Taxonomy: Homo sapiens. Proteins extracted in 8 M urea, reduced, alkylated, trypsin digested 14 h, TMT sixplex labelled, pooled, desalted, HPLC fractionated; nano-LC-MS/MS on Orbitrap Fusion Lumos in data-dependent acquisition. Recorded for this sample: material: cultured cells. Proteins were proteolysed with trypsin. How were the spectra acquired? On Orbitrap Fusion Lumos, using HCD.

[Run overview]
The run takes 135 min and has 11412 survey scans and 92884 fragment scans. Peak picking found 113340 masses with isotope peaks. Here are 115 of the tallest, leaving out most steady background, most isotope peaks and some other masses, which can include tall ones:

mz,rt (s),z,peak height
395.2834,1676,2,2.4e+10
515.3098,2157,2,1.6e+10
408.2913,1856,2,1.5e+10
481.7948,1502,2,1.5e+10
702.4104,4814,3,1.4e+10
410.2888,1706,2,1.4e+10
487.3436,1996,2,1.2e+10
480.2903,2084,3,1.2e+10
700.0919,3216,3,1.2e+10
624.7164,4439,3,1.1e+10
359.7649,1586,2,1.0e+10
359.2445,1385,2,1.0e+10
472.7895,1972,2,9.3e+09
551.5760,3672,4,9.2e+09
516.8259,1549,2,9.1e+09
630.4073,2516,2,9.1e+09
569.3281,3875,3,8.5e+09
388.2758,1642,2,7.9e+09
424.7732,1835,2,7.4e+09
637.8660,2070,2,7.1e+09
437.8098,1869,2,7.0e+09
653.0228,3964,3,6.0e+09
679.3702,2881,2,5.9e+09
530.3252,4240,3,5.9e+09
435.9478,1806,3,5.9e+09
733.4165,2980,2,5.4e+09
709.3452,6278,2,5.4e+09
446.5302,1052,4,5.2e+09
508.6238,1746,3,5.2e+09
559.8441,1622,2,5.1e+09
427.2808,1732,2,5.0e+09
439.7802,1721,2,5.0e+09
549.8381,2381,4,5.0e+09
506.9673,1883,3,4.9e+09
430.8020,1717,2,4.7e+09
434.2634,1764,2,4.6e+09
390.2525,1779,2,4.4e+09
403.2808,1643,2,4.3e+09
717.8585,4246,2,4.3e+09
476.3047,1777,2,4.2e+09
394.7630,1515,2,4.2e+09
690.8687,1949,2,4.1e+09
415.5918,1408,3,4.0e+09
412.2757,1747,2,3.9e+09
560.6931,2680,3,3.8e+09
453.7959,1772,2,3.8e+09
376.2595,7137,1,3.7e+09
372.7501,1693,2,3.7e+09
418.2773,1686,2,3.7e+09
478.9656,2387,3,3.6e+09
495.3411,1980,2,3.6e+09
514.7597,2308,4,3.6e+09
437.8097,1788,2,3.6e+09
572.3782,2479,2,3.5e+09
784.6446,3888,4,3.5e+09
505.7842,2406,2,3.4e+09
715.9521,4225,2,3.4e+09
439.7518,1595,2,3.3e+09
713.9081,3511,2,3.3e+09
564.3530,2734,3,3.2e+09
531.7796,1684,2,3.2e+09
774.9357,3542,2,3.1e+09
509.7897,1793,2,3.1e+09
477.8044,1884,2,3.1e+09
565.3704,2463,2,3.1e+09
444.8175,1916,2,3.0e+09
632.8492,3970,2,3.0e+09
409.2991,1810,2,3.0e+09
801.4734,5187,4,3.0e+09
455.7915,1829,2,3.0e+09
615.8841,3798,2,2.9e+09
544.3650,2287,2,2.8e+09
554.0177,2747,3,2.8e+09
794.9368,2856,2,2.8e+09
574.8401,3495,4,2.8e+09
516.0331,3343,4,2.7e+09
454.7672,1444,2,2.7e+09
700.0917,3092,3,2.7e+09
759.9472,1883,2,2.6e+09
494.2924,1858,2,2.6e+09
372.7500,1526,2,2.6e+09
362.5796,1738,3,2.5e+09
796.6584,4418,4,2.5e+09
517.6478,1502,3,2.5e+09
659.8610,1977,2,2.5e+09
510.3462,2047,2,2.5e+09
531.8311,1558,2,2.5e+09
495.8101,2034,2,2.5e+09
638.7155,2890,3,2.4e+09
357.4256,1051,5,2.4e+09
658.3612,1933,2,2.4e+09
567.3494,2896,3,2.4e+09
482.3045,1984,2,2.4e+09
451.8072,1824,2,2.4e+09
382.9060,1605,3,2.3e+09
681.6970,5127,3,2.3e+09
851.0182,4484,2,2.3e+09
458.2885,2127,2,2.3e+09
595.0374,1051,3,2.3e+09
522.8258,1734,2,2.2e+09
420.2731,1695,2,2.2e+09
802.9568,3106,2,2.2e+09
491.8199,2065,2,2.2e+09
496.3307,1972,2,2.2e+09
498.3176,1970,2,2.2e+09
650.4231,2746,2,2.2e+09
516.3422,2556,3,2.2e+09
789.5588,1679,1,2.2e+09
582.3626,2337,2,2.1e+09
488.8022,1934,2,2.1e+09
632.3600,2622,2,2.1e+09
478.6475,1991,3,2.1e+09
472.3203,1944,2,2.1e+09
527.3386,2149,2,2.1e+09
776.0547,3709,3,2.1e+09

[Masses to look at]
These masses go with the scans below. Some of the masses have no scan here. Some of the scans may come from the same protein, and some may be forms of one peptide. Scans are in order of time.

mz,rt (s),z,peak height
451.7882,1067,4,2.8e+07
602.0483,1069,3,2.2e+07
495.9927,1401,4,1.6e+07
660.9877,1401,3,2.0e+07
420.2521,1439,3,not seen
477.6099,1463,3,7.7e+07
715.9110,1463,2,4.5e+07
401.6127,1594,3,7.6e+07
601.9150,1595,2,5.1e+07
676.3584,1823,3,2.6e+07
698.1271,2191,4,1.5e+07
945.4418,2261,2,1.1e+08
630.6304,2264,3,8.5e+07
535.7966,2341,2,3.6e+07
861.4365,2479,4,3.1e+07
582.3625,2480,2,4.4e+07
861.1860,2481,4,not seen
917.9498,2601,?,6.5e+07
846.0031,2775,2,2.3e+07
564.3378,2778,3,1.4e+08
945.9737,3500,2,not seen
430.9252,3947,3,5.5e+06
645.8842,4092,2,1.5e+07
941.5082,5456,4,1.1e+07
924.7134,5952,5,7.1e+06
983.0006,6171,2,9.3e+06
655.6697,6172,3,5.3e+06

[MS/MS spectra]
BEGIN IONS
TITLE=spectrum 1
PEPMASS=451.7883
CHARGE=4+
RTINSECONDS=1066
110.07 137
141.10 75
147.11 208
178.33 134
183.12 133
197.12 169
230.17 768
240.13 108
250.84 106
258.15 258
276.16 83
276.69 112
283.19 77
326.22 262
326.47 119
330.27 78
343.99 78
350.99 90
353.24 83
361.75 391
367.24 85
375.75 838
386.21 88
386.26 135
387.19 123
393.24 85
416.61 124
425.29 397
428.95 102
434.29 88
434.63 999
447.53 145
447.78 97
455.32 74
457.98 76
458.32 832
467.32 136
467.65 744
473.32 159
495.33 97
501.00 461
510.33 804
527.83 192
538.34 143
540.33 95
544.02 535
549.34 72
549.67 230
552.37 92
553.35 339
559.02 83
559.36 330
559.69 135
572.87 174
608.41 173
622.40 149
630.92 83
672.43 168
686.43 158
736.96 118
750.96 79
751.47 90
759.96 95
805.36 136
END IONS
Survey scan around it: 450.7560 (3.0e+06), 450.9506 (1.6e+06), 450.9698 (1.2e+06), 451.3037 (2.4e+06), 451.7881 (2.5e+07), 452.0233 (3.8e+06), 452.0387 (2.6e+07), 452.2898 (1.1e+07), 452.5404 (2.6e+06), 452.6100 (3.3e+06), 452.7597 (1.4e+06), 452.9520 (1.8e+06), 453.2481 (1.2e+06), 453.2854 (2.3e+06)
Best hit: no reliable match

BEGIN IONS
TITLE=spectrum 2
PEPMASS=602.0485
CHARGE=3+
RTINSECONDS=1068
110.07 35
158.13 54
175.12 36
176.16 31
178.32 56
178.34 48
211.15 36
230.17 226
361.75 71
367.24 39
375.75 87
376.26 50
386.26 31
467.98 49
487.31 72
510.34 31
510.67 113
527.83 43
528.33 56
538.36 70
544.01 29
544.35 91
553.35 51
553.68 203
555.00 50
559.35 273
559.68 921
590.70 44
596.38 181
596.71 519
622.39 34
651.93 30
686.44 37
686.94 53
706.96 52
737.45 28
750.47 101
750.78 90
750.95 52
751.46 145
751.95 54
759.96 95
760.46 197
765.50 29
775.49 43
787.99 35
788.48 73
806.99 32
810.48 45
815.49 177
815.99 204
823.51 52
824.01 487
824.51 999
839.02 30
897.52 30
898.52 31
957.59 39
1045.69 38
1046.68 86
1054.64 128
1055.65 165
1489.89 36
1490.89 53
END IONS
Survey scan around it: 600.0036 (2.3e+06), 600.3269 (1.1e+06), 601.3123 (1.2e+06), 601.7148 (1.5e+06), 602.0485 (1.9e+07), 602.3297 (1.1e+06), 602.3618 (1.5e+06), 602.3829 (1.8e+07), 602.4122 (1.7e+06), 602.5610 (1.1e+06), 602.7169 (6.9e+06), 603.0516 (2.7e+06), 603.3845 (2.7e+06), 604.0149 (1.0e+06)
Best hit: unidentified

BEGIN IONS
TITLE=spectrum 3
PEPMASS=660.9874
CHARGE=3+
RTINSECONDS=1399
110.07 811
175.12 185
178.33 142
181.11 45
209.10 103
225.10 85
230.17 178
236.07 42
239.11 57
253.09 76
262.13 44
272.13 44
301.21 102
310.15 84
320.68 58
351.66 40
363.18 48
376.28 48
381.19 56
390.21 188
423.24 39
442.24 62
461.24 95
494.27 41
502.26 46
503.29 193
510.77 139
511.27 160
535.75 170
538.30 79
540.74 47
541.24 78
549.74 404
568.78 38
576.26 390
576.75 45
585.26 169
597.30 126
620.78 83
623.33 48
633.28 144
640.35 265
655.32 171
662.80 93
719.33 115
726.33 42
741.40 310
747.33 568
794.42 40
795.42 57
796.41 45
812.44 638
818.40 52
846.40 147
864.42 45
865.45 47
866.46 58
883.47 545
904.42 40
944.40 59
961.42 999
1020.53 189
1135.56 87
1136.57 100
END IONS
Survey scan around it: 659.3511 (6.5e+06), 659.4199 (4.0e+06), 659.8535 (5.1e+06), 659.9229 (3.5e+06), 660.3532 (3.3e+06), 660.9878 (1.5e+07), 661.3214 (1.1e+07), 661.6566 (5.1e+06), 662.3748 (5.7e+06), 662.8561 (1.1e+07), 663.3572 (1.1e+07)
Best hit: (tmt)-AC(cam)DGNVDHAATHITNR (0.99)
From: NEDD8 ultimate buster 1 (NUB1, Q9Y5A7)
Peak annotations: 175.12 = y1, 390.21 = y3, 503.29 = y4, 640.35 = y5, 320.68 = y5^2+, 741.40 = y6, 812.44 = y7, 883.47 = y8, 442.24 = y8^2+, 1020.53 = y9, 510.77 = y9^2+, 1135.56 = y10, 301.21 = b1, 461.24 = b2, 576.26 = b3, 633.28 = b4, 747.33 = b5, 846.40 = b6, 961.42 = b7, 549.74 = b8^2+, 585.26 = b9^2+, 620.78 = b10^2+, 272.13 = y2-17, 623.33 = y5-17, 794.42 = y7-18, 944.40 = b7-17, 540.74 = b8-18^2+, 576.75 = b9-17^2+, 719.33 = a5, 818.40 = a6, 181.11 = int(HA-28), 209.10 = int(HA), 225.10 = int(DH-28), 239.11 = int(TH), 253.09 = int(DH), 310.15 = int(ATH), 381.19 = int(HAAT), 423.24 = int(ATHI), 110.07 = immonium H, 230.17 = tag ion, 511.27 = y9^2+ isotope, 1136.57 = y10 isotope

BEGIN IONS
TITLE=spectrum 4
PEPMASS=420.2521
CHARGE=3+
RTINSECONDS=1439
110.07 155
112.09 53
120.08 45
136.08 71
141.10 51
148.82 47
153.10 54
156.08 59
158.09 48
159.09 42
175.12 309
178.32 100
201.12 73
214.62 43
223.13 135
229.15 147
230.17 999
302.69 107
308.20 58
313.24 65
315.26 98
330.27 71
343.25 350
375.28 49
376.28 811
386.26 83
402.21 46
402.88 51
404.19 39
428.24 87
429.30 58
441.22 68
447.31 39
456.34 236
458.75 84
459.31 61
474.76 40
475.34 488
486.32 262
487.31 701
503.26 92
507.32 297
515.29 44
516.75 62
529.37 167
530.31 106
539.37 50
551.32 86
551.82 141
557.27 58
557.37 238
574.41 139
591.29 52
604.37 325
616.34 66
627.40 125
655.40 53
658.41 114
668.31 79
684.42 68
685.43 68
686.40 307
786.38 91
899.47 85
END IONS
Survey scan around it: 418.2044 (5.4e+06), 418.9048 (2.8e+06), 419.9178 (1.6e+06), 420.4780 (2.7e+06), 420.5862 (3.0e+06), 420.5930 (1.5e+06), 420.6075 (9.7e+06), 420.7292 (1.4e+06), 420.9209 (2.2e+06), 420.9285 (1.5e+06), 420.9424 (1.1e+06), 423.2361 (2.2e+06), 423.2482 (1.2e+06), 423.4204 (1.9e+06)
Best hit: (tmt)-LLTQENRR (0.99)
From: Glycogen debranching enzyme (AGL, P35573)
Peak annotations: 175.12 = y1, 223.13 = y3^2+, 402.21 = y6^2+, 458.75 = y7^2+, 343.25 = b1, 456.34 = b2, 158.09 = y1-17, 428.24 = y3-17, 214.62 = y3-17^2+, 557.27 = y4-17, 786.38 = y6-17, 899.47 = y7-17, 539.37 = b3-18, 315.26 = a1, 112.09 = immonium R-17, 230.17 = tag ion

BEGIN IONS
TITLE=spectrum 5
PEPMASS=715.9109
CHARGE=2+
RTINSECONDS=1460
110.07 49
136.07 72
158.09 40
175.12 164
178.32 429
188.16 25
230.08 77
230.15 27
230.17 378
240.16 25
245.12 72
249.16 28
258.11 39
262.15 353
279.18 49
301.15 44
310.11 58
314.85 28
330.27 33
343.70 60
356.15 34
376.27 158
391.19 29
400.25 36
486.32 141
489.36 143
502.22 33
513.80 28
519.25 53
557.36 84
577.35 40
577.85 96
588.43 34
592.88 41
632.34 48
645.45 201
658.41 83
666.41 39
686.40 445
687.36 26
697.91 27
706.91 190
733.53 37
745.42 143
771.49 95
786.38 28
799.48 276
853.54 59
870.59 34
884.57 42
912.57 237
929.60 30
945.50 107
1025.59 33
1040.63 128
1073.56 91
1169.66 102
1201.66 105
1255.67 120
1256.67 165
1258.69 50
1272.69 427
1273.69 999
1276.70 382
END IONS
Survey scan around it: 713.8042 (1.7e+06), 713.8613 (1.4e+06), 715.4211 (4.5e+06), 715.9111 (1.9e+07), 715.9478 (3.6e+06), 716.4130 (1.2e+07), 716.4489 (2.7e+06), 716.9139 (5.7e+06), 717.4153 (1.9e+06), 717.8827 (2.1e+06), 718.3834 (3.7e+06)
Best hit: K(tmt)QAEILQESR (0.60); alternatively (tmt)-KQAEILQESR (0.40)
From: Tubulin-specific chaperone A (TBCA, O75347)
Peak annotations (top candidate): 175.12 = y1, 262.15 = y2, 391.19 = y3, 519.25 = y4, 632.34 = y5, 745.42 = y6, 945.50 = y8, 1073.56 = y9, 486.32 = b2, 557.36 = b3, 686.40 = b4, 799.48 = b5, 400.25 = b5^2+, 912.57 = b6, 1040.63 = b7, 1169.66 = b8, 158.09 = y1-17, 245.12 = y2-17, 502.22 = y4-17, 330.27 = a1, 658.41 = a4, 771.49 = a5, 884.57 = a6, 706.91 = prec-18^2+, 230.17 = tag ion

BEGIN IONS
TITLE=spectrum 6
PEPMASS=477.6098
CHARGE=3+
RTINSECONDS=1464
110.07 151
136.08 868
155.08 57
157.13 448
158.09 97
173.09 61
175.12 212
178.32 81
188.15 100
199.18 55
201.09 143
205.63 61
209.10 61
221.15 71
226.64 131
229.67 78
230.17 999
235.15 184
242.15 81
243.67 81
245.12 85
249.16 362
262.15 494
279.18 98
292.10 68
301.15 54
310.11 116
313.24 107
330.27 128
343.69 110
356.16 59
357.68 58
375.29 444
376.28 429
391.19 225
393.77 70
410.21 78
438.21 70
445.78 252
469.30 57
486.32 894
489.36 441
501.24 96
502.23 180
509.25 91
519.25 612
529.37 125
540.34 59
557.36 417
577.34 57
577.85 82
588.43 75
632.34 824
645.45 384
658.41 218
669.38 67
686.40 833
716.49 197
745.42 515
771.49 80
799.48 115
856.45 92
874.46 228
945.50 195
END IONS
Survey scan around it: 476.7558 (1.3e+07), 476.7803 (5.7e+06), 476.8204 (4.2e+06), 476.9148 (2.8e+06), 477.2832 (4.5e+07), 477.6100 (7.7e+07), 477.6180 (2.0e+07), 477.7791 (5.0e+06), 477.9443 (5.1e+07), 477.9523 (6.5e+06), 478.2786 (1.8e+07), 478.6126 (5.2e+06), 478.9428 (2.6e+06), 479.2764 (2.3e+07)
Best hit: K(tmt)QAEILQESR (0.65); alternatively (tmt)-KQAEILQESR (0.30)
From: Tubulin-specific chaperone A (TBCA, O75347)
Peak annotations (top candidate): 175.12 = y1, 262.15 = y2, 391.19 = y3, 519.25 = y4, 632.34 = y5, 745.42 = y6, 874.46 = y7, 945.50 = y8, 486.32 = b2, 243.67 = b2^2+, 557.36 = b3, 279.18 = b3^2+, 686.40 = b4, 799.48 = b5, 158.09 = y1-17, 245.12 = y2-17, 501.24 = y4-18, 502.23 = y4-17, 856.45 = y7-18, 469.30 = b2-17, 235.15 = b2-17^2+, 540.34 = b3-17, 669.38 = b4-17, 330.27 = a1, 529.37 = a3, 658.41 = a4, 771.49 = a5, 173.09 = int(AE-28), 201.09 = int(AE), 242.15 = int(LQ), 230.17 = tag ion

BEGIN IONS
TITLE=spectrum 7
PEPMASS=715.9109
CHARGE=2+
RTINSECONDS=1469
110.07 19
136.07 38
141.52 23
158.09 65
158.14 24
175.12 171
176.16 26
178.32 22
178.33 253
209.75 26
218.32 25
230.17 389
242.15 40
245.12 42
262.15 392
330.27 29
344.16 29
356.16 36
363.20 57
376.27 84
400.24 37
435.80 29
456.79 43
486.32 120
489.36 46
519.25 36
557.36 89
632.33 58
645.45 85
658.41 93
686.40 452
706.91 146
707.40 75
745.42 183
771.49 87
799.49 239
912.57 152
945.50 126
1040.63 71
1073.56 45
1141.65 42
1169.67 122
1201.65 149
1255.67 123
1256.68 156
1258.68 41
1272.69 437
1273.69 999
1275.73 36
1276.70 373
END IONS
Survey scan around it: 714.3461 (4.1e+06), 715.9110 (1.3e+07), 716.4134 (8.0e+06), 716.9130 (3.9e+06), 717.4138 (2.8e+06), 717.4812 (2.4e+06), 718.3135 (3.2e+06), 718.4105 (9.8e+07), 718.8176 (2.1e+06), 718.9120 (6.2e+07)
Best hit: (tmt)-KQAEILQESR (0.85); alternatively K(tmt)QAEILQESR (0.15)
From: Tubulin-specific chaperone A (TBCA, O75347)
Peak annotations (top candidate): 175.12 = y1, 262.15 = y2, 519.25 = y4, 632.33 = y5, 745.42 = y6, 945.50 = y8, 1073.56 = y9, 486.32 = b2, 557.36 = b3, 686.40 = b4, 799.49 = b5, 400.24 = b5^2+, 912.57 = b6, 456.79 = b6^2+, 1040.63 = b7, 1169.67 = b8, 158.09 = y1-17, 245.12 = y2-17, 330.27 = a1, 771.49 = a5, 706.91 = prec-18^2+, 707.40 = prec-17^2+, 242.15 = int(LQ), 230.17 = tag ion

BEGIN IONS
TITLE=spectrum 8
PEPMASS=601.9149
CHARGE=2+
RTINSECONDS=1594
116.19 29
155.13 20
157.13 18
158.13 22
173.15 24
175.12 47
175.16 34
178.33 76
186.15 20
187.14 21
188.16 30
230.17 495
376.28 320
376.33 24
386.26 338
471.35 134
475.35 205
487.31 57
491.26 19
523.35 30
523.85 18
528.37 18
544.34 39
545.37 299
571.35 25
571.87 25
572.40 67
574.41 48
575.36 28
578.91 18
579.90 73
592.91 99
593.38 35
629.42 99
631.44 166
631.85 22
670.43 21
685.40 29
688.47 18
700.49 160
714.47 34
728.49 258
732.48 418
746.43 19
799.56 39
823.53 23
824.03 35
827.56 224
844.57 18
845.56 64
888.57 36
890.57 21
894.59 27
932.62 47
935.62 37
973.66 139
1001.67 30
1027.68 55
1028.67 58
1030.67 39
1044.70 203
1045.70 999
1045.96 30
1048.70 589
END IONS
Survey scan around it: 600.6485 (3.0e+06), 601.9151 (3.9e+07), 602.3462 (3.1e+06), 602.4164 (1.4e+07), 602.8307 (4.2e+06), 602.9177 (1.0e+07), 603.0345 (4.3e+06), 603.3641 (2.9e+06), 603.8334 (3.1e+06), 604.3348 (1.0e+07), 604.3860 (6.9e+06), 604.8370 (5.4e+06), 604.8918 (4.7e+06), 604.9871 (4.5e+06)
Best hit: IK(tmt)TGVVK(tmt) (0.99)
From: Tubulin-specific chaperone A (TBCA, O75347)
Peak annotations: 376.28 = y1, 475.35 = y2, 574.41 = y3, 631.44 = y4, 732.48 = y5, 545.37 = y6^2+, 471.35 = b2, 572.40 = b3, 629.42 = b4, 728.49 = b5, 827.56 = b6, 714.47 = y5-18, 700.49 = a5, 799.56 = a6, 592.91 = prec-18^2+, 230.17 = tag ion

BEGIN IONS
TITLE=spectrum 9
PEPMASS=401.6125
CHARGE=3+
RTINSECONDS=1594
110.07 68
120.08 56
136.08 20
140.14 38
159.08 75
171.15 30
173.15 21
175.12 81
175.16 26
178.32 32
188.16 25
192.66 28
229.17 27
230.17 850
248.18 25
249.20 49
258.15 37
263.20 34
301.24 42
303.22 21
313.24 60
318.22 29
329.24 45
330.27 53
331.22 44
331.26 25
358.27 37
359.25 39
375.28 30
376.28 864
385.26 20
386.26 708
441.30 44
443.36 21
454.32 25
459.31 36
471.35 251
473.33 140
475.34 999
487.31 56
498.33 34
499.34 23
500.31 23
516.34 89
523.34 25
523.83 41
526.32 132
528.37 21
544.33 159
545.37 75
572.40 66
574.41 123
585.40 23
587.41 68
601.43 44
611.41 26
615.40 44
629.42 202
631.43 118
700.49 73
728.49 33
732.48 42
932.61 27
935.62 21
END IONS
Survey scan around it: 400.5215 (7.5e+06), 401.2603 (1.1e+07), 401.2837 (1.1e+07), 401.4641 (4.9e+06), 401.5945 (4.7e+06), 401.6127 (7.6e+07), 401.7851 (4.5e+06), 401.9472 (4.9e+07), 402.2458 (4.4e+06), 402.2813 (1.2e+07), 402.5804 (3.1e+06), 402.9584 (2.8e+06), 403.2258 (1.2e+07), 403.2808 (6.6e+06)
The same neutral mass as scan 8, in a different charge state and at about the same time. Recurring here: that scan's b4, b5, y1, y2, y3, y4, y5 and y6^2+.
Best hit: IK(tmt)TGVVK(tmt) (0.99)
From: Tubulin-specific chaperone A (TBCA, O75347)
Peak annotations: 376.28 = y1, 475.34 = y2, 574.41 = y3, 631.43 = y4, 732.48 = y5, 545.37 = y6^2+, 471.35 = b2, 572.40 = b3, 629.42 = b4, 728.49 = b5, 358.27 = y1-18, 359.25 = y1-17, 454.32 = b2-17, 611.41 = b4-18, 443.36 = a2, 601.43 = a4, 700.49 = a5, 159.08 = int(TG), 258.15 = int(TGV), 441.30 = int(K(tmt)T-18), 459.31 = int(K(tmt)T), 498.33 = int(K(tmt)TG-18), 516.34 = int(K(tmt)TG), 615.40 = int(K(tmt)TGV), 230.17 = tag ion

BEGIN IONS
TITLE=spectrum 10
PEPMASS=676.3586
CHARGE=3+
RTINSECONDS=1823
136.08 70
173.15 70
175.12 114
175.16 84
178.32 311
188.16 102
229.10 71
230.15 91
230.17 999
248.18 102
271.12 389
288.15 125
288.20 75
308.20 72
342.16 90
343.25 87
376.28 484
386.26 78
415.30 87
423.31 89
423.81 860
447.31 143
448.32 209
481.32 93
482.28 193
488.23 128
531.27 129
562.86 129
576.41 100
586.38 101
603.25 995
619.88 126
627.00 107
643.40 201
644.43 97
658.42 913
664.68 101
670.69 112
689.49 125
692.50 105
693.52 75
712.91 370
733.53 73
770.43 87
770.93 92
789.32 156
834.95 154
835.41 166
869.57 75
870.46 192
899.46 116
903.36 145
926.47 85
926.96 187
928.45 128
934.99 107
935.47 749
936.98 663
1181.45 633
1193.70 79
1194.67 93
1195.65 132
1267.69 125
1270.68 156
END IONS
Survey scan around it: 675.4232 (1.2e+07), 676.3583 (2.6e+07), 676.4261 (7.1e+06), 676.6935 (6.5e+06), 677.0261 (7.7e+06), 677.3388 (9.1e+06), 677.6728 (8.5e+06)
Best hit: MRAEDGENYDIK(tmt)K(tmt) (0.99)
From: Tubulin-specific chaperone A (TBCA, O75347)
Peak annotations: 376.28 = y1, 733.53 = y2, 423.81 = y3^2+, 481.32 = y4^2+, 562.86 = y5^2+, 619.88 = y6^2+, 712.91 = y8^2+, 770.43 = y9^2+, 834.95 = y10^2+, 870.46 = y11^2+, 288.15 = b2, 488.23 = b4, 603.25 = b5, 789.32 = b7, 903.36 = b8, 1181.45 = b10, 415.30 = y3-17^2+, 271.12 = b2-17, 342.16 = b3-17, 670.69 = prec-17^3+, 586.38 = int(DIK(tmt)), 136.08 = immonium Y, 230.17 = tag ion, 770.93 = y9^2+ isotope

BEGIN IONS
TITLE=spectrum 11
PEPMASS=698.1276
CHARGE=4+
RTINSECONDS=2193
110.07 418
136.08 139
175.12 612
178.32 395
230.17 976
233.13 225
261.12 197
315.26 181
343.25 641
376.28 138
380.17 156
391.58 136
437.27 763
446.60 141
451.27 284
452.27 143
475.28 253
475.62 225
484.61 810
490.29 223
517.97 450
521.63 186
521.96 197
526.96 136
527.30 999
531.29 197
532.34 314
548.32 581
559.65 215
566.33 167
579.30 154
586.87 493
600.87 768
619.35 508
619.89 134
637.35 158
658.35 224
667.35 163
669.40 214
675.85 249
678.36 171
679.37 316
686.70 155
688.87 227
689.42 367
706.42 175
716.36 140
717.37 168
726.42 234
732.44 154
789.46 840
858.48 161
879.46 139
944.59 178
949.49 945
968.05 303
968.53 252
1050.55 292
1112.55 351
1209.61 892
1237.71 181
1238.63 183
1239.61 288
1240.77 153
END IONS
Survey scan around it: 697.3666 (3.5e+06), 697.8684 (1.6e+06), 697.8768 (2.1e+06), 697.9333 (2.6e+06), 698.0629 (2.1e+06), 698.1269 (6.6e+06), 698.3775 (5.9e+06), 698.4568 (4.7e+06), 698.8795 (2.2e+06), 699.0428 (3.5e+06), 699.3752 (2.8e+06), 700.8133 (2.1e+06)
Best hit: (tmt)-LPHEK(tmt)HHNQPYC(cam)GIAPYIR as its M+1 isotope (0.99)
From: U1 small nuclear ribonucleoprotein 70 kDa (SNRNP70, P08621)
Peak annotations: 175.12 = y1, 451.27 = y3, 548.32 = y4, 619.35 = y5, 732.44 = y6, 789.46 = y7, 949.49 = y8, 1112.55 = y9, 1209.61 = y10, 343.25 = b1, 706.42 = b4, 532.34 = b5^2+, 600.87 = b6^2+, 669.40 = b7^2+, 446.60 = b7^3+, 726.42 = b8^2+, 484.61 = b8^3+, 527.30 = b9^3+, 559.65 = b10^3+, 667.35 = b12^3+, 531.29 = y4-17, 315.26 = a1, 233.13 = int(PY-28), 261.12 = int(PY), 380.17 = int(HNQ), 110.07 = immonium H, 136.08 = immonium Y, 230.17 = tag ion

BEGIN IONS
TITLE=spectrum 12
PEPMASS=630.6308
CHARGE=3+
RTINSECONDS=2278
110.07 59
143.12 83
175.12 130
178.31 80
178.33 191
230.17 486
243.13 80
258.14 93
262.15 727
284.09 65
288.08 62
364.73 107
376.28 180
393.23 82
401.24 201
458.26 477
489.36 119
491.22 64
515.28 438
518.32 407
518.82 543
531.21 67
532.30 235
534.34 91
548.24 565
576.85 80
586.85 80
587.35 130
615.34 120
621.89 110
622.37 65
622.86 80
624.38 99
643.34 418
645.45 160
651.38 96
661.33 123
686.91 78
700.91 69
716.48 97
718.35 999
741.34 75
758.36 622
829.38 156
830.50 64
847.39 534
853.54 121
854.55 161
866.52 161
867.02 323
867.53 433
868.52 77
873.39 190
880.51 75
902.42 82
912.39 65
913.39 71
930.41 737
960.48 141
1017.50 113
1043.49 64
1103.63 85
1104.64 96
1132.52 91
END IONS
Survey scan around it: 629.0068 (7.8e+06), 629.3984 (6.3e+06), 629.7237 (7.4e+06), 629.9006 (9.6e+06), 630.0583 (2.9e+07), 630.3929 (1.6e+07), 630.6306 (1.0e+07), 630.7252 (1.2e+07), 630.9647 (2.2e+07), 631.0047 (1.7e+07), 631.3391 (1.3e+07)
Best hit: (tmt)-GGGGGQDN(deam)GLEGLGNDSR (0.99)
From: U1 small nuclear ribonucleoprotein 70 kDa (SNRNP70, P08621)
Peak annotations: 175.12 = y1, 262.15 = y2, 491.22 = y4, 548.24 = y5, 661.33 = y6, 718.35 = y7, 847.39 = y8, 960.48 = y9, 1017.50 = y10, 1132.52 = y11, 401.24 = b3, 458.26 = b4, 515.28 = b5, 643.34 = b6, 758.36 = b7, 873.39 = b8, 930.41 = b9, 1043.49 = b10, 531.21 = y5-17, 829.38 = y8-18, 741.34 = b7-17, 912.39 = b9-18, 913.39 = b9-17, 615.34 = a6, 902.42 = a9, 243.13 = int(LE), 288.08 = int(DN(deam)G), 230.17 = tag ion

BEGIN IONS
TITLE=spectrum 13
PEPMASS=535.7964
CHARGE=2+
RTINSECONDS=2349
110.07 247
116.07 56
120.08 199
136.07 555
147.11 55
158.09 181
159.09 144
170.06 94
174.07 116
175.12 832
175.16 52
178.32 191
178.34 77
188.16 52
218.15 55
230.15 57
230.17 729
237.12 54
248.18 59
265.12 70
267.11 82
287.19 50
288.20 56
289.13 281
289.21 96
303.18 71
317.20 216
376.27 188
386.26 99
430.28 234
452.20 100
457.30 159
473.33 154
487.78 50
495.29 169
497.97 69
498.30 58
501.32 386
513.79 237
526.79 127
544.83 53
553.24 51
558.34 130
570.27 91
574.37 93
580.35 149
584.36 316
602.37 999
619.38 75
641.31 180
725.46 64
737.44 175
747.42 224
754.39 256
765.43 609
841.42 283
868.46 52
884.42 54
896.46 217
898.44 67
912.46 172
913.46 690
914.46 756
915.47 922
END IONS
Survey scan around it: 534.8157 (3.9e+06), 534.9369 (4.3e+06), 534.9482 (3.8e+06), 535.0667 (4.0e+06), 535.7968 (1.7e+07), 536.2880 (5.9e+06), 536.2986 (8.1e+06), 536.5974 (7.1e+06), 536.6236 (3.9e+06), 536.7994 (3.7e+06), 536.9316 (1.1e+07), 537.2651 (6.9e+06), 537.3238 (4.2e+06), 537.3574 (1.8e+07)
Best hit: (tmt)-SLATYMR (0.99)
From: DNA replication complex GINS protein PSF1 (GINS1, Q14691)
Peak annotations: 175.12 = y1, 570.27 = y4, 641.31 = y5, 754.39 = y6, 317.20 = b1, 430.28 = b2, 501.32 = b3, 602.37 = b4, 765.43 = b5, 896.46 = b6, 158.09 = y1-17, 289.13 = y2-17, 452.20 = y3-17, 553.24 = y4-17, 584.36 = b4-18, 747.42 = b5-18, 289.21 = a1, 473.33 = a3, 574.37 = a4, 737.44 = a5, 526.79 = prec-18^2+, 237.12 = int(TY-28), 265.12 = int(TY), 136.07 = immonium Y, 230.17 = tag ion

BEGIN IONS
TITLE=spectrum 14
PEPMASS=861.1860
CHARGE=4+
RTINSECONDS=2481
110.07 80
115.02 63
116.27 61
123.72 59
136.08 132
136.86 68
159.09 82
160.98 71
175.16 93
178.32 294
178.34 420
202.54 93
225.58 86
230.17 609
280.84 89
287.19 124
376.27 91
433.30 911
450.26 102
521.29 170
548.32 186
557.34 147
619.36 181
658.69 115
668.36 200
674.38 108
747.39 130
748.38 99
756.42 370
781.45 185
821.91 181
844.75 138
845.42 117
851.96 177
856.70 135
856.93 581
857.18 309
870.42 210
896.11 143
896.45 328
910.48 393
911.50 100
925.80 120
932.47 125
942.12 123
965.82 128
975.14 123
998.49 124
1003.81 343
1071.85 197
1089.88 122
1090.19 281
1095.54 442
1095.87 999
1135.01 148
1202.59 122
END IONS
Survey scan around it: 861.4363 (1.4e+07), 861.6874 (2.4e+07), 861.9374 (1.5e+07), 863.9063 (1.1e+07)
Best hit: (tmt)-GYAFIEYEHERDMHSAYK(tmt)HADGK(tmt) (0.99)
From: U1 small nuclear ribonucleoprotein 70 kDa (SNRNP70, P08621)
Peak annotations: 376.27 = y1, 433.30 = y2, 548.32 = y3, 619.36 = y4, 756.42 = y5, 557.34 = y6^2+, 851.96 = y11^2+, 658.69 = y13^3+, 747.39 = y15^3+, 844.75 = y17^3+, 287.19 = b1, 450.26 = b2, 521.29 = b3, 668.36 = b4, 781.45 = b5, 910.48 = b6, 1202.59 = b8, 870.42 = b12^2+, 896.11 = b18^3+, 1003.81 = b21^3+, 856.70 = prec-18^4+, 856.93 = prec-17^4+, 110.07 = immonium H, 136.08 = immonium Y, 230.17 = tag ion, 857.18 = prec-17^4+ isotope, 896.45 = b18^3+ isotope

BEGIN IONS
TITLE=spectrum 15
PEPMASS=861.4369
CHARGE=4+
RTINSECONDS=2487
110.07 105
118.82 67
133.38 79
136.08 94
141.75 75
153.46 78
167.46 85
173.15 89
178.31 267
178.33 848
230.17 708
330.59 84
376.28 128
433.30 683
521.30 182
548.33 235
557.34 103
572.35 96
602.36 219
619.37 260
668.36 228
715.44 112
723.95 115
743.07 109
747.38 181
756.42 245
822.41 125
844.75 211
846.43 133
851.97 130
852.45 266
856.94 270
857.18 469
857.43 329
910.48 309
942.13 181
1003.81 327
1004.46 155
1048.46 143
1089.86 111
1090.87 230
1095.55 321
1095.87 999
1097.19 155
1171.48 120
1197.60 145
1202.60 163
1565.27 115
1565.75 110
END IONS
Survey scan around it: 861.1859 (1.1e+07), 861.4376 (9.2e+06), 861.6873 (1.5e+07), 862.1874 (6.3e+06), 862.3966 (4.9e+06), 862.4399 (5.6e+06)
Best hit: (tmt)-GYAFIEYEHERDMHSAYK(tmt)HADGK(tmt) as its M+1 isotope (0.99)
From: U1 small nuclear ribonucleoprotein 70 kDa (SNRNP70, P08621)
Peak annotations: 376.28 = y1, 433.30 = y2, 548.33 = y3, 619.37 = y4, 756.42 = y5, 557.34 = y6^2+, 851.97 = y11^2+, 747.38 = y15^3+, 844.75 = y17^3+, 521.30 = b3, 668.36 = b4, 910.48 = b6, 1202.60 = b8, 1004.46 = b14^2+, 1003.81 = b21^3+, 856.94 = prec-17^4+, 110.07 = immonium H, 136.08 = immonium Y, 230.17 = tag ion, 857.18 = prec-17^4+ isotope, 857.43 = prec-17^4+ 2nd isotope

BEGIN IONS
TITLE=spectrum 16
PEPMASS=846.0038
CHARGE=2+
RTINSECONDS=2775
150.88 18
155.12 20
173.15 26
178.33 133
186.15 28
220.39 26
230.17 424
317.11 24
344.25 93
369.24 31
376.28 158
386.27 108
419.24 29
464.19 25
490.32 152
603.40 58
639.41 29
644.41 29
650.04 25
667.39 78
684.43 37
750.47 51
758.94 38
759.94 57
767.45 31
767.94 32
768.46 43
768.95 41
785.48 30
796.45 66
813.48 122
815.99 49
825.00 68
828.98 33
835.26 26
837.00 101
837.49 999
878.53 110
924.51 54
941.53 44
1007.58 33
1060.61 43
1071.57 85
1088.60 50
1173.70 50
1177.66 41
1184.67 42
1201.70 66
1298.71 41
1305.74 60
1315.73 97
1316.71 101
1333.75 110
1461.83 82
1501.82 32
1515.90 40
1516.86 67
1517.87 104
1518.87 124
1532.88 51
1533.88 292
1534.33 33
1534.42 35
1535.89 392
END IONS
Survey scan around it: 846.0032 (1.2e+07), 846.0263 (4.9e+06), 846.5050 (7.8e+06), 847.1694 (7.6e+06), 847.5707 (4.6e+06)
Best hit: (tmt)-RQGLEQFINK(tmt) (0.99)
From: Sorting nexin-12 (SNX12, Q9UMY4)
Peak annotations: 376.28 = y1, 490.32 = y2, 603.40 = y3, 750.47 = y4, 878.53 = y5, 1007.58 = y6, 1177.66 = y8, 1305.74 = y9, 386.27 = b1, 684.43 = b4, 813.48 = b5, 941.53 = b6, 1088.60 = b7, 1201.70 = b8, 1315.73 = b9, 796.45 = b5-17, 924.51 = b6-17, 1071.57 = b7-17, 1184.67 = b8-17, 1298.71 = b9-17, 1060.61 = a7, 1173.70 = a8, 837.00 = prec-18^2+, 837.49 = prec-17^2+, 230.17 = tag ion

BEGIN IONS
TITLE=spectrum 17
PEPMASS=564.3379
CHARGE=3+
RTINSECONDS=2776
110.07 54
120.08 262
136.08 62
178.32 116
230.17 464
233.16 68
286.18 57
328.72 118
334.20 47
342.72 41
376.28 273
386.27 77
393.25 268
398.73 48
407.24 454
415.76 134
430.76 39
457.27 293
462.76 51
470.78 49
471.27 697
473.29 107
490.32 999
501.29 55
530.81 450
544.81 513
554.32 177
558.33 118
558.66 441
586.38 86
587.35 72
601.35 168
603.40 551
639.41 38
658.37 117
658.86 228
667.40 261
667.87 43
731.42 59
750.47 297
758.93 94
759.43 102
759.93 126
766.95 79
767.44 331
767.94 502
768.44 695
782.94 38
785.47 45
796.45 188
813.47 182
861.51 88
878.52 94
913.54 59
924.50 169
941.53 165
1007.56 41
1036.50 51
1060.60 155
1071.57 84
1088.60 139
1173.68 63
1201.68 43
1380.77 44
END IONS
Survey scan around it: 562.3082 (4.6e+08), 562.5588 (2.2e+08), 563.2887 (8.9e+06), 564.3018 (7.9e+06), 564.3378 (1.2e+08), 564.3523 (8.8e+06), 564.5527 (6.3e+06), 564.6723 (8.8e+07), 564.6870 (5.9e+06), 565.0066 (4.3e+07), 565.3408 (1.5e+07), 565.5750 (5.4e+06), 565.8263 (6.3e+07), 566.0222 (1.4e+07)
Same neutral mass as scan 16, in a different charge state and at about the same time. Recurring here: that scan's b7, b8, y1, y2, y3, y4, y5 and y6.
Best hit: (tmt)-RQGLEQFINK(tmt) (0.99)
From: Sorting nexin-12 (SNX12, Q9UMY4)
Peak annotations: 376.28 = y1, 490.32 = y2, 603.40 = y3, 750.47 = y4, 878.52 = y5, 1007.56 = y6, 386.27 = b1, 286.18 = b3^2+, 342.72 = b4^2+, 813.47 = b5, 407.24 = b5^2+, 941.53 = b6, 471.27 = b6^2+, 1088.60 = b7, 544.81 = b7^2+, 1201.68 = b8, 601.35 = b8^2+, 658.37 = b9^2+, 473.29 = y2-17, 586.38 = y3-17, 861.51 = y5-17, 554.32 = b3-17, 667.40 = b4-17, 334.20 = b4-17^2+, 796.45 = b5-17, 398.73 = b5-17^2+, 924.50 = b6-17, 462.76 = b6-17^2+, 1071.57 = b7-17, 913.54 = a6, 1060.60 = a7, 558.33 = prec-18^3+, 558.66 = prec-17^3+, 120.08 = immonium F, 230.17 = tag ion

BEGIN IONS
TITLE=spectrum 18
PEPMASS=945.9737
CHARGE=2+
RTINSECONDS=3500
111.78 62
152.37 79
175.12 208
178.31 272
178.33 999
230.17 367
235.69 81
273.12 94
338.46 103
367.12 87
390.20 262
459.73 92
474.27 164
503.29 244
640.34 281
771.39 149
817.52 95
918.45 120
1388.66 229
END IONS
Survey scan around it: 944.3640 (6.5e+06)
Best hit: (tmt)-C(cam)LHMFLQEEAIDR (0.99)
From: Sorting nexin-12 (SNX12, Q9UMY4)
Peak annotations: 175.12 = y1, 474.27 = y4, 1388.66 = y11, 390.20 = b1, 503.29 = b2, 640.34 = b3, 771.39 = b4, 918.45 = b5, 273.12 = y2-17, 230.17 = tag ion

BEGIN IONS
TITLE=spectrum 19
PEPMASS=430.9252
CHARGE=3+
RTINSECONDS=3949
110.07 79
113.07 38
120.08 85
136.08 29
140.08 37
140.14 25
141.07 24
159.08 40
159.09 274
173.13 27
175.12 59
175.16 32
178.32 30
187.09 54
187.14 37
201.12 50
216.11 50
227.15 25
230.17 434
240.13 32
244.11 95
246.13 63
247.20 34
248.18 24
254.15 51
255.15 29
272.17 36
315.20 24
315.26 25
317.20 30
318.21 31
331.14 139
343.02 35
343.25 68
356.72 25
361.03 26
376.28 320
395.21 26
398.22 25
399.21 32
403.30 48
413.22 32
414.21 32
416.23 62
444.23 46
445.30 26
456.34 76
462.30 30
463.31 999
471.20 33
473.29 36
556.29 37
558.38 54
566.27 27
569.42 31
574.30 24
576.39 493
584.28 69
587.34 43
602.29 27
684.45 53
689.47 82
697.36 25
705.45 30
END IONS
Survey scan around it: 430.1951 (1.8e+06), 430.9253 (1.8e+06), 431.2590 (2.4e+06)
Best hit: GTLSGWILSK(tmt) (0.99)
From: Calnexin (CANX, P27824)
Peak annotations: 376.28 = y1, 463.31 = y2, 576.39 = y3, 689.47 = y4, 159.08 = b2, 602.29 = b6, 445.30 = y2-18, 558.38 = y3-18, 141.07 = b2-18, 254.15 = b3-18, 584.28 = b6-18, 697.36 = b7-18, 574.30 = a6, 173.13 = int(LS-28), 201.12 = int(LS), 216.11 = int(GW-28), 244.11 = int(GW), 331.14 = int(SGW), 444.23 = int(LSGW), 159.09 = immonium W, 230.17 = tag ion

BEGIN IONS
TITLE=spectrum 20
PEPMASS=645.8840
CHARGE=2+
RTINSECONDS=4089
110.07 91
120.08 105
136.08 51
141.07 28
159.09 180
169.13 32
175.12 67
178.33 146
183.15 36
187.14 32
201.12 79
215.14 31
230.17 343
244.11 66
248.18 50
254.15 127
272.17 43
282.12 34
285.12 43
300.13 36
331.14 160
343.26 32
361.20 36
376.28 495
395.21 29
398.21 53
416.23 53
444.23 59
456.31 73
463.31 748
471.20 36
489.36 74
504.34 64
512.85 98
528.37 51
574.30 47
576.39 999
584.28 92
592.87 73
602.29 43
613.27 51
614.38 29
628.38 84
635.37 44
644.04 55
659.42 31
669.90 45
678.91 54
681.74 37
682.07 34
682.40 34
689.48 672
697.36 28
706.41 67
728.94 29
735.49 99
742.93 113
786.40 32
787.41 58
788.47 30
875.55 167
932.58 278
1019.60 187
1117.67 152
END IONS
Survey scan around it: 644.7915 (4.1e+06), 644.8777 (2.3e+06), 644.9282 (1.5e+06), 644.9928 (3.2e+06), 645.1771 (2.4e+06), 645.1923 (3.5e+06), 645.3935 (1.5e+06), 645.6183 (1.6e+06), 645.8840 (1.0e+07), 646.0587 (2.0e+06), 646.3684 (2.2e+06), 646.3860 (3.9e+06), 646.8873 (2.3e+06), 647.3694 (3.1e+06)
Same neutral mass as scan 19, in a different charge state, but 2 min later. Recurring here: scan 19's b6, y1, y2, y3 and y4.
Best hit: GTLSGWILSK(tmt) (0.99)
From: Calnexin (CANX, P27824)
Peak annotations: 376.28 = y1, 463.31 = y2, 576.39 = y3, 689.48 = y4, 875.55 = y5, 932.58 = y6, 1019.60 = y7, 602.29 = b6, 141.07 = b2-18, 254.15 = b3-18, 398.21 = b5-18, 584.28 = b6-18, 697.36 = b7-18, 574.30 = a6, 187.14 = int(TL-28), 201.12 = int(LS), 215.14 = int(TL), 244.11 = int(GW), 331.14 = int(SGW), 444.23 = int(LSGW), 159.09 = immonium W, 230.17 = tag ion

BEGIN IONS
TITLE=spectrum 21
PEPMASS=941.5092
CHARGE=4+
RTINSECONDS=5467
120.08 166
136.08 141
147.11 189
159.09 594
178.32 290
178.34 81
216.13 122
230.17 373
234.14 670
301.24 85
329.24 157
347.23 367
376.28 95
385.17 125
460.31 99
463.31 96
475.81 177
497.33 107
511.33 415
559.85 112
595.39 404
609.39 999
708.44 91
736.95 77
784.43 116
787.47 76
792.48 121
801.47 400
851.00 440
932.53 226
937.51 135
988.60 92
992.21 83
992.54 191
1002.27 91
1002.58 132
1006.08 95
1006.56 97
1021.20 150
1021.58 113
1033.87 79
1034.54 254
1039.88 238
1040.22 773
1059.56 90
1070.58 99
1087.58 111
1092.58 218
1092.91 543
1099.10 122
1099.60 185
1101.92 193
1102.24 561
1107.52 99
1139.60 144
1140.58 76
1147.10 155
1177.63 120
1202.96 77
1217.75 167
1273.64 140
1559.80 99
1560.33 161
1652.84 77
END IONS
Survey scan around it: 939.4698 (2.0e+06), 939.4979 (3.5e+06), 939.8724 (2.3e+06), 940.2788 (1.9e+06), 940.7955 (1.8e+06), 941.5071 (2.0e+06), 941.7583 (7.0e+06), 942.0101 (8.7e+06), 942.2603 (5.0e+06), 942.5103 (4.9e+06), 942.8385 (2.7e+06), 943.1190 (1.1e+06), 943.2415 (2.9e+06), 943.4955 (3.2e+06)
Best hit: VTYK(tmt)APVPTGEVYFADSFDRGTLSGWILSK(tmt) (0.60)
From: Calnexin (CANX, P27824), if the peptide is right
Peak annotations: 376.28 = y1, 463.31 = y2, 792.48 = b5, 988.60 = b7, 1002.58 = y7-17, 1092.58 = b18-18^2+, 120.08 = immonium F, 136.08 = immonium Y, 159.09 = immonium W, 230.17 = tag ion

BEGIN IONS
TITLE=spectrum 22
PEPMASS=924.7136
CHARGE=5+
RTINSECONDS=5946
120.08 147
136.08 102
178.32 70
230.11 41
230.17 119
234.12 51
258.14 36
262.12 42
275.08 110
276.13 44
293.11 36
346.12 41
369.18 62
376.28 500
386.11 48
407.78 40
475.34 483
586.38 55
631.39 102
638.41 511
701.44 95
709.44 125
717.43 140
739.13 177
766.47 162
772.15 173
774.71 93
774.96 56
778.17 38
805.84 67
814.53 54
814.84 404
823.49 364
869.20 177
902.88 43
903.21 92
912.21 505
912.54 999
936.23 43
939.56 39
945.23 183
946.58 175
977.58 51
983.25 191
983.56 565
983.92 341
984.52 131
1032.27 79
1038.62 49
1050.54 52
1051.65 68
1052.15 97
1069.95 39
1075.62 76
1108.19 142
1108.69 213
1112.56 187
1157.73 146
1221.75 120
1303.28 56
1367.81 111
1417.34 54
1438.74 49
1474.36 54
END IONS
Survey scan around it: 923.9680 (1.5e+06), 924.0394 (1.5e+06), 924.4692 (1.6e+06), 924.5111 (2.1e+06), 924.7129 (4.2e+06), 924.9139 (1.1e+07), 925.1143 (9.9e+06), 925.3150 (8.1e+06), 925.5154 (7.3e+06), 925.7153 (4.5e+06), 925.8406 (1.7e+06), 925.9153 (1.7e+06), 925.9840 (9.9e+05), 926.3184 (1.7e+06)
Best hit: (tmt)-LNK(tmt)PFLFDTK(tmt)PLIVQYEVNFQN(deam)GIEC(cam)GGAYVK(tmt) (0.80)
From: Calnexin (CANX, P27824), if the peptide is right
Peak annotations: 376.28 = y1, 475.34 = y2, 638.41 = y3, 709.44 = y4, 766.47 = y5, 823.49 = y6, 1112.56 = y8, 407.78 = b3^2+, 586.38 = b6^2+, 717.43 = b8^2+, 946.58 = b10^2+, 631.39 = b10^3+, 1051.65 = b12^2+, 701.44 = b12^3+, 1108.19 = b13^2+, 739.13 = b13^3+, 1157.73 = b14^2+, 772.15 = b14^3+, 1221.75 = b15^2+, 814.84 = b15^3+, 1303.28 = b16^2+, 869.20 = b16^3+, 1367.81 = b17^2+, 912.21 = b17^3+, 1417.34 = b18^2+, 945.23 = b18^3+, 1474.36 = b19^2+, 983.25 = b19^3+, 1032.27 = b20^3+, 234.12 = int(NF-28), 262.12 = int(NF), 275.08 = int(C(cam)GG), 276.13 = int(FQ), 293.11 = int(YE), 346.12 = int(C(cam)GGA), 120.08 = immonium F, 136.08 = immonium Y, 230.17 = tag ion, 912.54 = b17^3+ isotope, 1052.15 = b12^2+ isotope, 1108.69 = b13^2+ isotope

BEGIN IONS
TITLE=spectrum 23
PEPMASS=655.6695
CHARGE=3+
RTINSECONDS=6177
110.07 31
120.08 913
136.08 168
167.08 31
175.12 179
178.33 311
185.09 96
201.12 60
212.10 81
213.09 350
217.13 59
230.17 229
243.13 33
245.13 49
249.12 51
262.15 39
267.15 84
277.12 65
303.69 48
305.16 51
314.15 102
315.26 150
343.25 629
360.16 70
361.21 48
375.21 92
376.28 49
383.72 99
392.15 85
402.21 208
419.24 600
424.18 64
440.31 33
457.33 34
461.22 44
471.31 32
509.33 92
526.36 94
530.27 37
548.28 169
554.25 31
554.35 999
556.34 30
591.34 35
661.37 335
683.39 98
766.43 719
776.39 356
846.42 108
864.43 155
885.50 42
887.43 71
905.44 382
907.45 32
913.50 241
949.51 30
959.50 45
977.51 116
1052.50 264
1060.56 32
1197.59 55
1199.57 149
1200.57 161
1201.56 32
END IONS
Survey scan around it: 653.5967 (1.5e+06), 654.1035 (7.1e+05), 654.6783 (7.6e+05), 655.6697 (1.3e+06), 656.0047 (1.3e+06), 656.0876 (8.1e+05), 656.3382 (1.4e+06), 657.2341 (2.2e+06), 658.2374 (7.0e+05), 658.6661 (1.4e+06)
Best hit: (tmt)-IPNPDFFEDLEPFR (0.99)
From: Calnexin (CANX, P27824)
Peak annotations: 175.12 = y1, 419.24 = y3, 548.28 = y4, 661.37 = y5, 776.39 = y6, 905.44 = y7, 1052.50 = y8, 1199.57 = y9, 343.25 = b1, 440.31 = b2, 554.35 = b3, 766.43 = b5, 913.50 = b6, 1060.56 = b7, 305.16 = y2-17, 402.21 = y3-17, 530.27 = y4-18, 887.43 = y7-18, 315.26 = a1, 526.36 = a3, 885.50 = a6, 185.09 = int(PD-28), 212.10 = int(PN), 213.09 = int(PD), 217.13 = int(PF-28), 243.13 = int(LE), 245.13 = int(PF), 249.12 = int(FE-28), 277.12 = int(FE), 360.16 = int(PDF), 392.15 = int(FED), 424.18 = int(FFE), 120.08 = immonium F, 230.17 = tag ion, 1200.57 = y9 isotope

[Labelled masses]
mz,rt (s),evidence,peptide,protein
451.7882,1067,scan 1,no label,-
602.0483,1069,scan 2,no label,-
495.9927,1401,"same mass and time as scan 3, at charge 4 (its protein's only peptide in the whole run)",(tmt)-AC(cam)DGNVDHAATHITNR,NUB1 (rests on one peptide)
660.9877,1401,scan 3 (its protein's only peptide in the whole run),(tmt)-AC(cam)DGNVDHAATHITNR,NUB1 (rests on one peptide)
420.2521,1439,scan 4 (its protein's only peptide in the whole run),(tmt)-LLTQENRR,AGL (rests on one peptide)
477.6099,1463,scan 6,K(tmt)QAEILQESR (site uncertain),TBCA
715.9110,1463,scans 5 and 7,(tmt)-KQAEILQESR (site uncertain),TBCA
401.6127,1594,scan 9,IK(tmt)TGVVK(tmt),TBCA
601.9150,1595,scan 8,IK(tmt)TGVVK(tmt),TBCA
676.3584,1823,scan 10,MRAEDGENYDIK(tmt)K(tmt),TBCA
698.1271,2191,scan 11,(tmt)-LPHEK(tmt)HHNQPYC(cam)GIAPYIR as its M+1 isotope,SNRNP70
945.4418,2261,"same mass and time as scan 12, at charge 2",(tmt)-GGGGGQDN(deam)GLEGLGNDSR,SNRNP70
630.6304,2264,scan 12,(tmt)-GGGGGQDN(deam)GLEGLGNDSR,SNRNP70
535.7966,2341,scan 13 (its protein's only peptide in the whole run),(tmt)-SLATYMR,GINS1 (rests on one peptide)
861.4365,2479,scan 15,(tmt)-GYAFIEYEHERDMHSAYK(tmt)HADGK(tmt) as its M+1 isotope,SNRNP70
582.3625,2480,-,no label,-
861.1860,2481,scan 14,(tmt)-GYAFIEYEHERDMHSAYK(tmt)HADGK(tmt),SNRNP70
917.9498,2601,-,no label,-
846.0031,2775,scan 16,(tmt)-RQGLEQFINK(tmt),SNX12
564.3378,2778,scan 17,(tmt)-RQGLEQFINK(tmt),SNX12
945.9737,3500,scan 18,(tmt)-C(cam)LHMFLQEEAIDR,SNX12
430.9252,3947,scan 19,GTLSGWILSK(tmt),CANX
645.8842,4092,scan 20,GTLSGWILSK(tmt),CANX
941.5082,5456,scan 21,VTYK(tmt)APVPTGEVYFADSFDRGTLSGWILSK(tmt) (uncertain),"CANX, if the peptide is right"
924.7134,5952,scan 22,(tmt)-LNK(tmt)PFLFDTK(tmt)PLIVQYEVNFQN(deam)GIEC(cam)GGAYVK(tmt) (uncertain),"CANX, if the peptide is right"
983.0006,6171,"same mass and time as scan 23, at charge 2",(tmt)-IPNPDFFEDLEPFR,CANX
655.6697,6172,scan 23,(tmt)-IPNPDFFEDLEPFR,CANX

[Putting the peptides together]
- Scans 5, 6, 7, 8, 9 and 10: 3 peptides of Tubulin-specific chaperone A (TBCA, O75347). These scans cover residues 11-17 and 40-61 of its 108 residues.
- Scans 11, 12, 14 and 15: 3 peptides of U1 small nuclear ribonucleoprotein 70 kDa (SNRNP70, P08621). These scans cover residues 28-46, 145-167 and 394-411 of its 437 residues.
- Scans 16, 17 and 18: 2 peptides of Sorting nexin-12 (SNX12, Q9UMY4). These scans cover residues 120-129 and 141-153 of its 162 residues.
- Scans 19, 20 and 23: 2 peptides of Calnexin (CANX, P27824). These scans cover residues 78-87 and 402-415 of its 592 residues. Scans 21 and 22 may belong here too.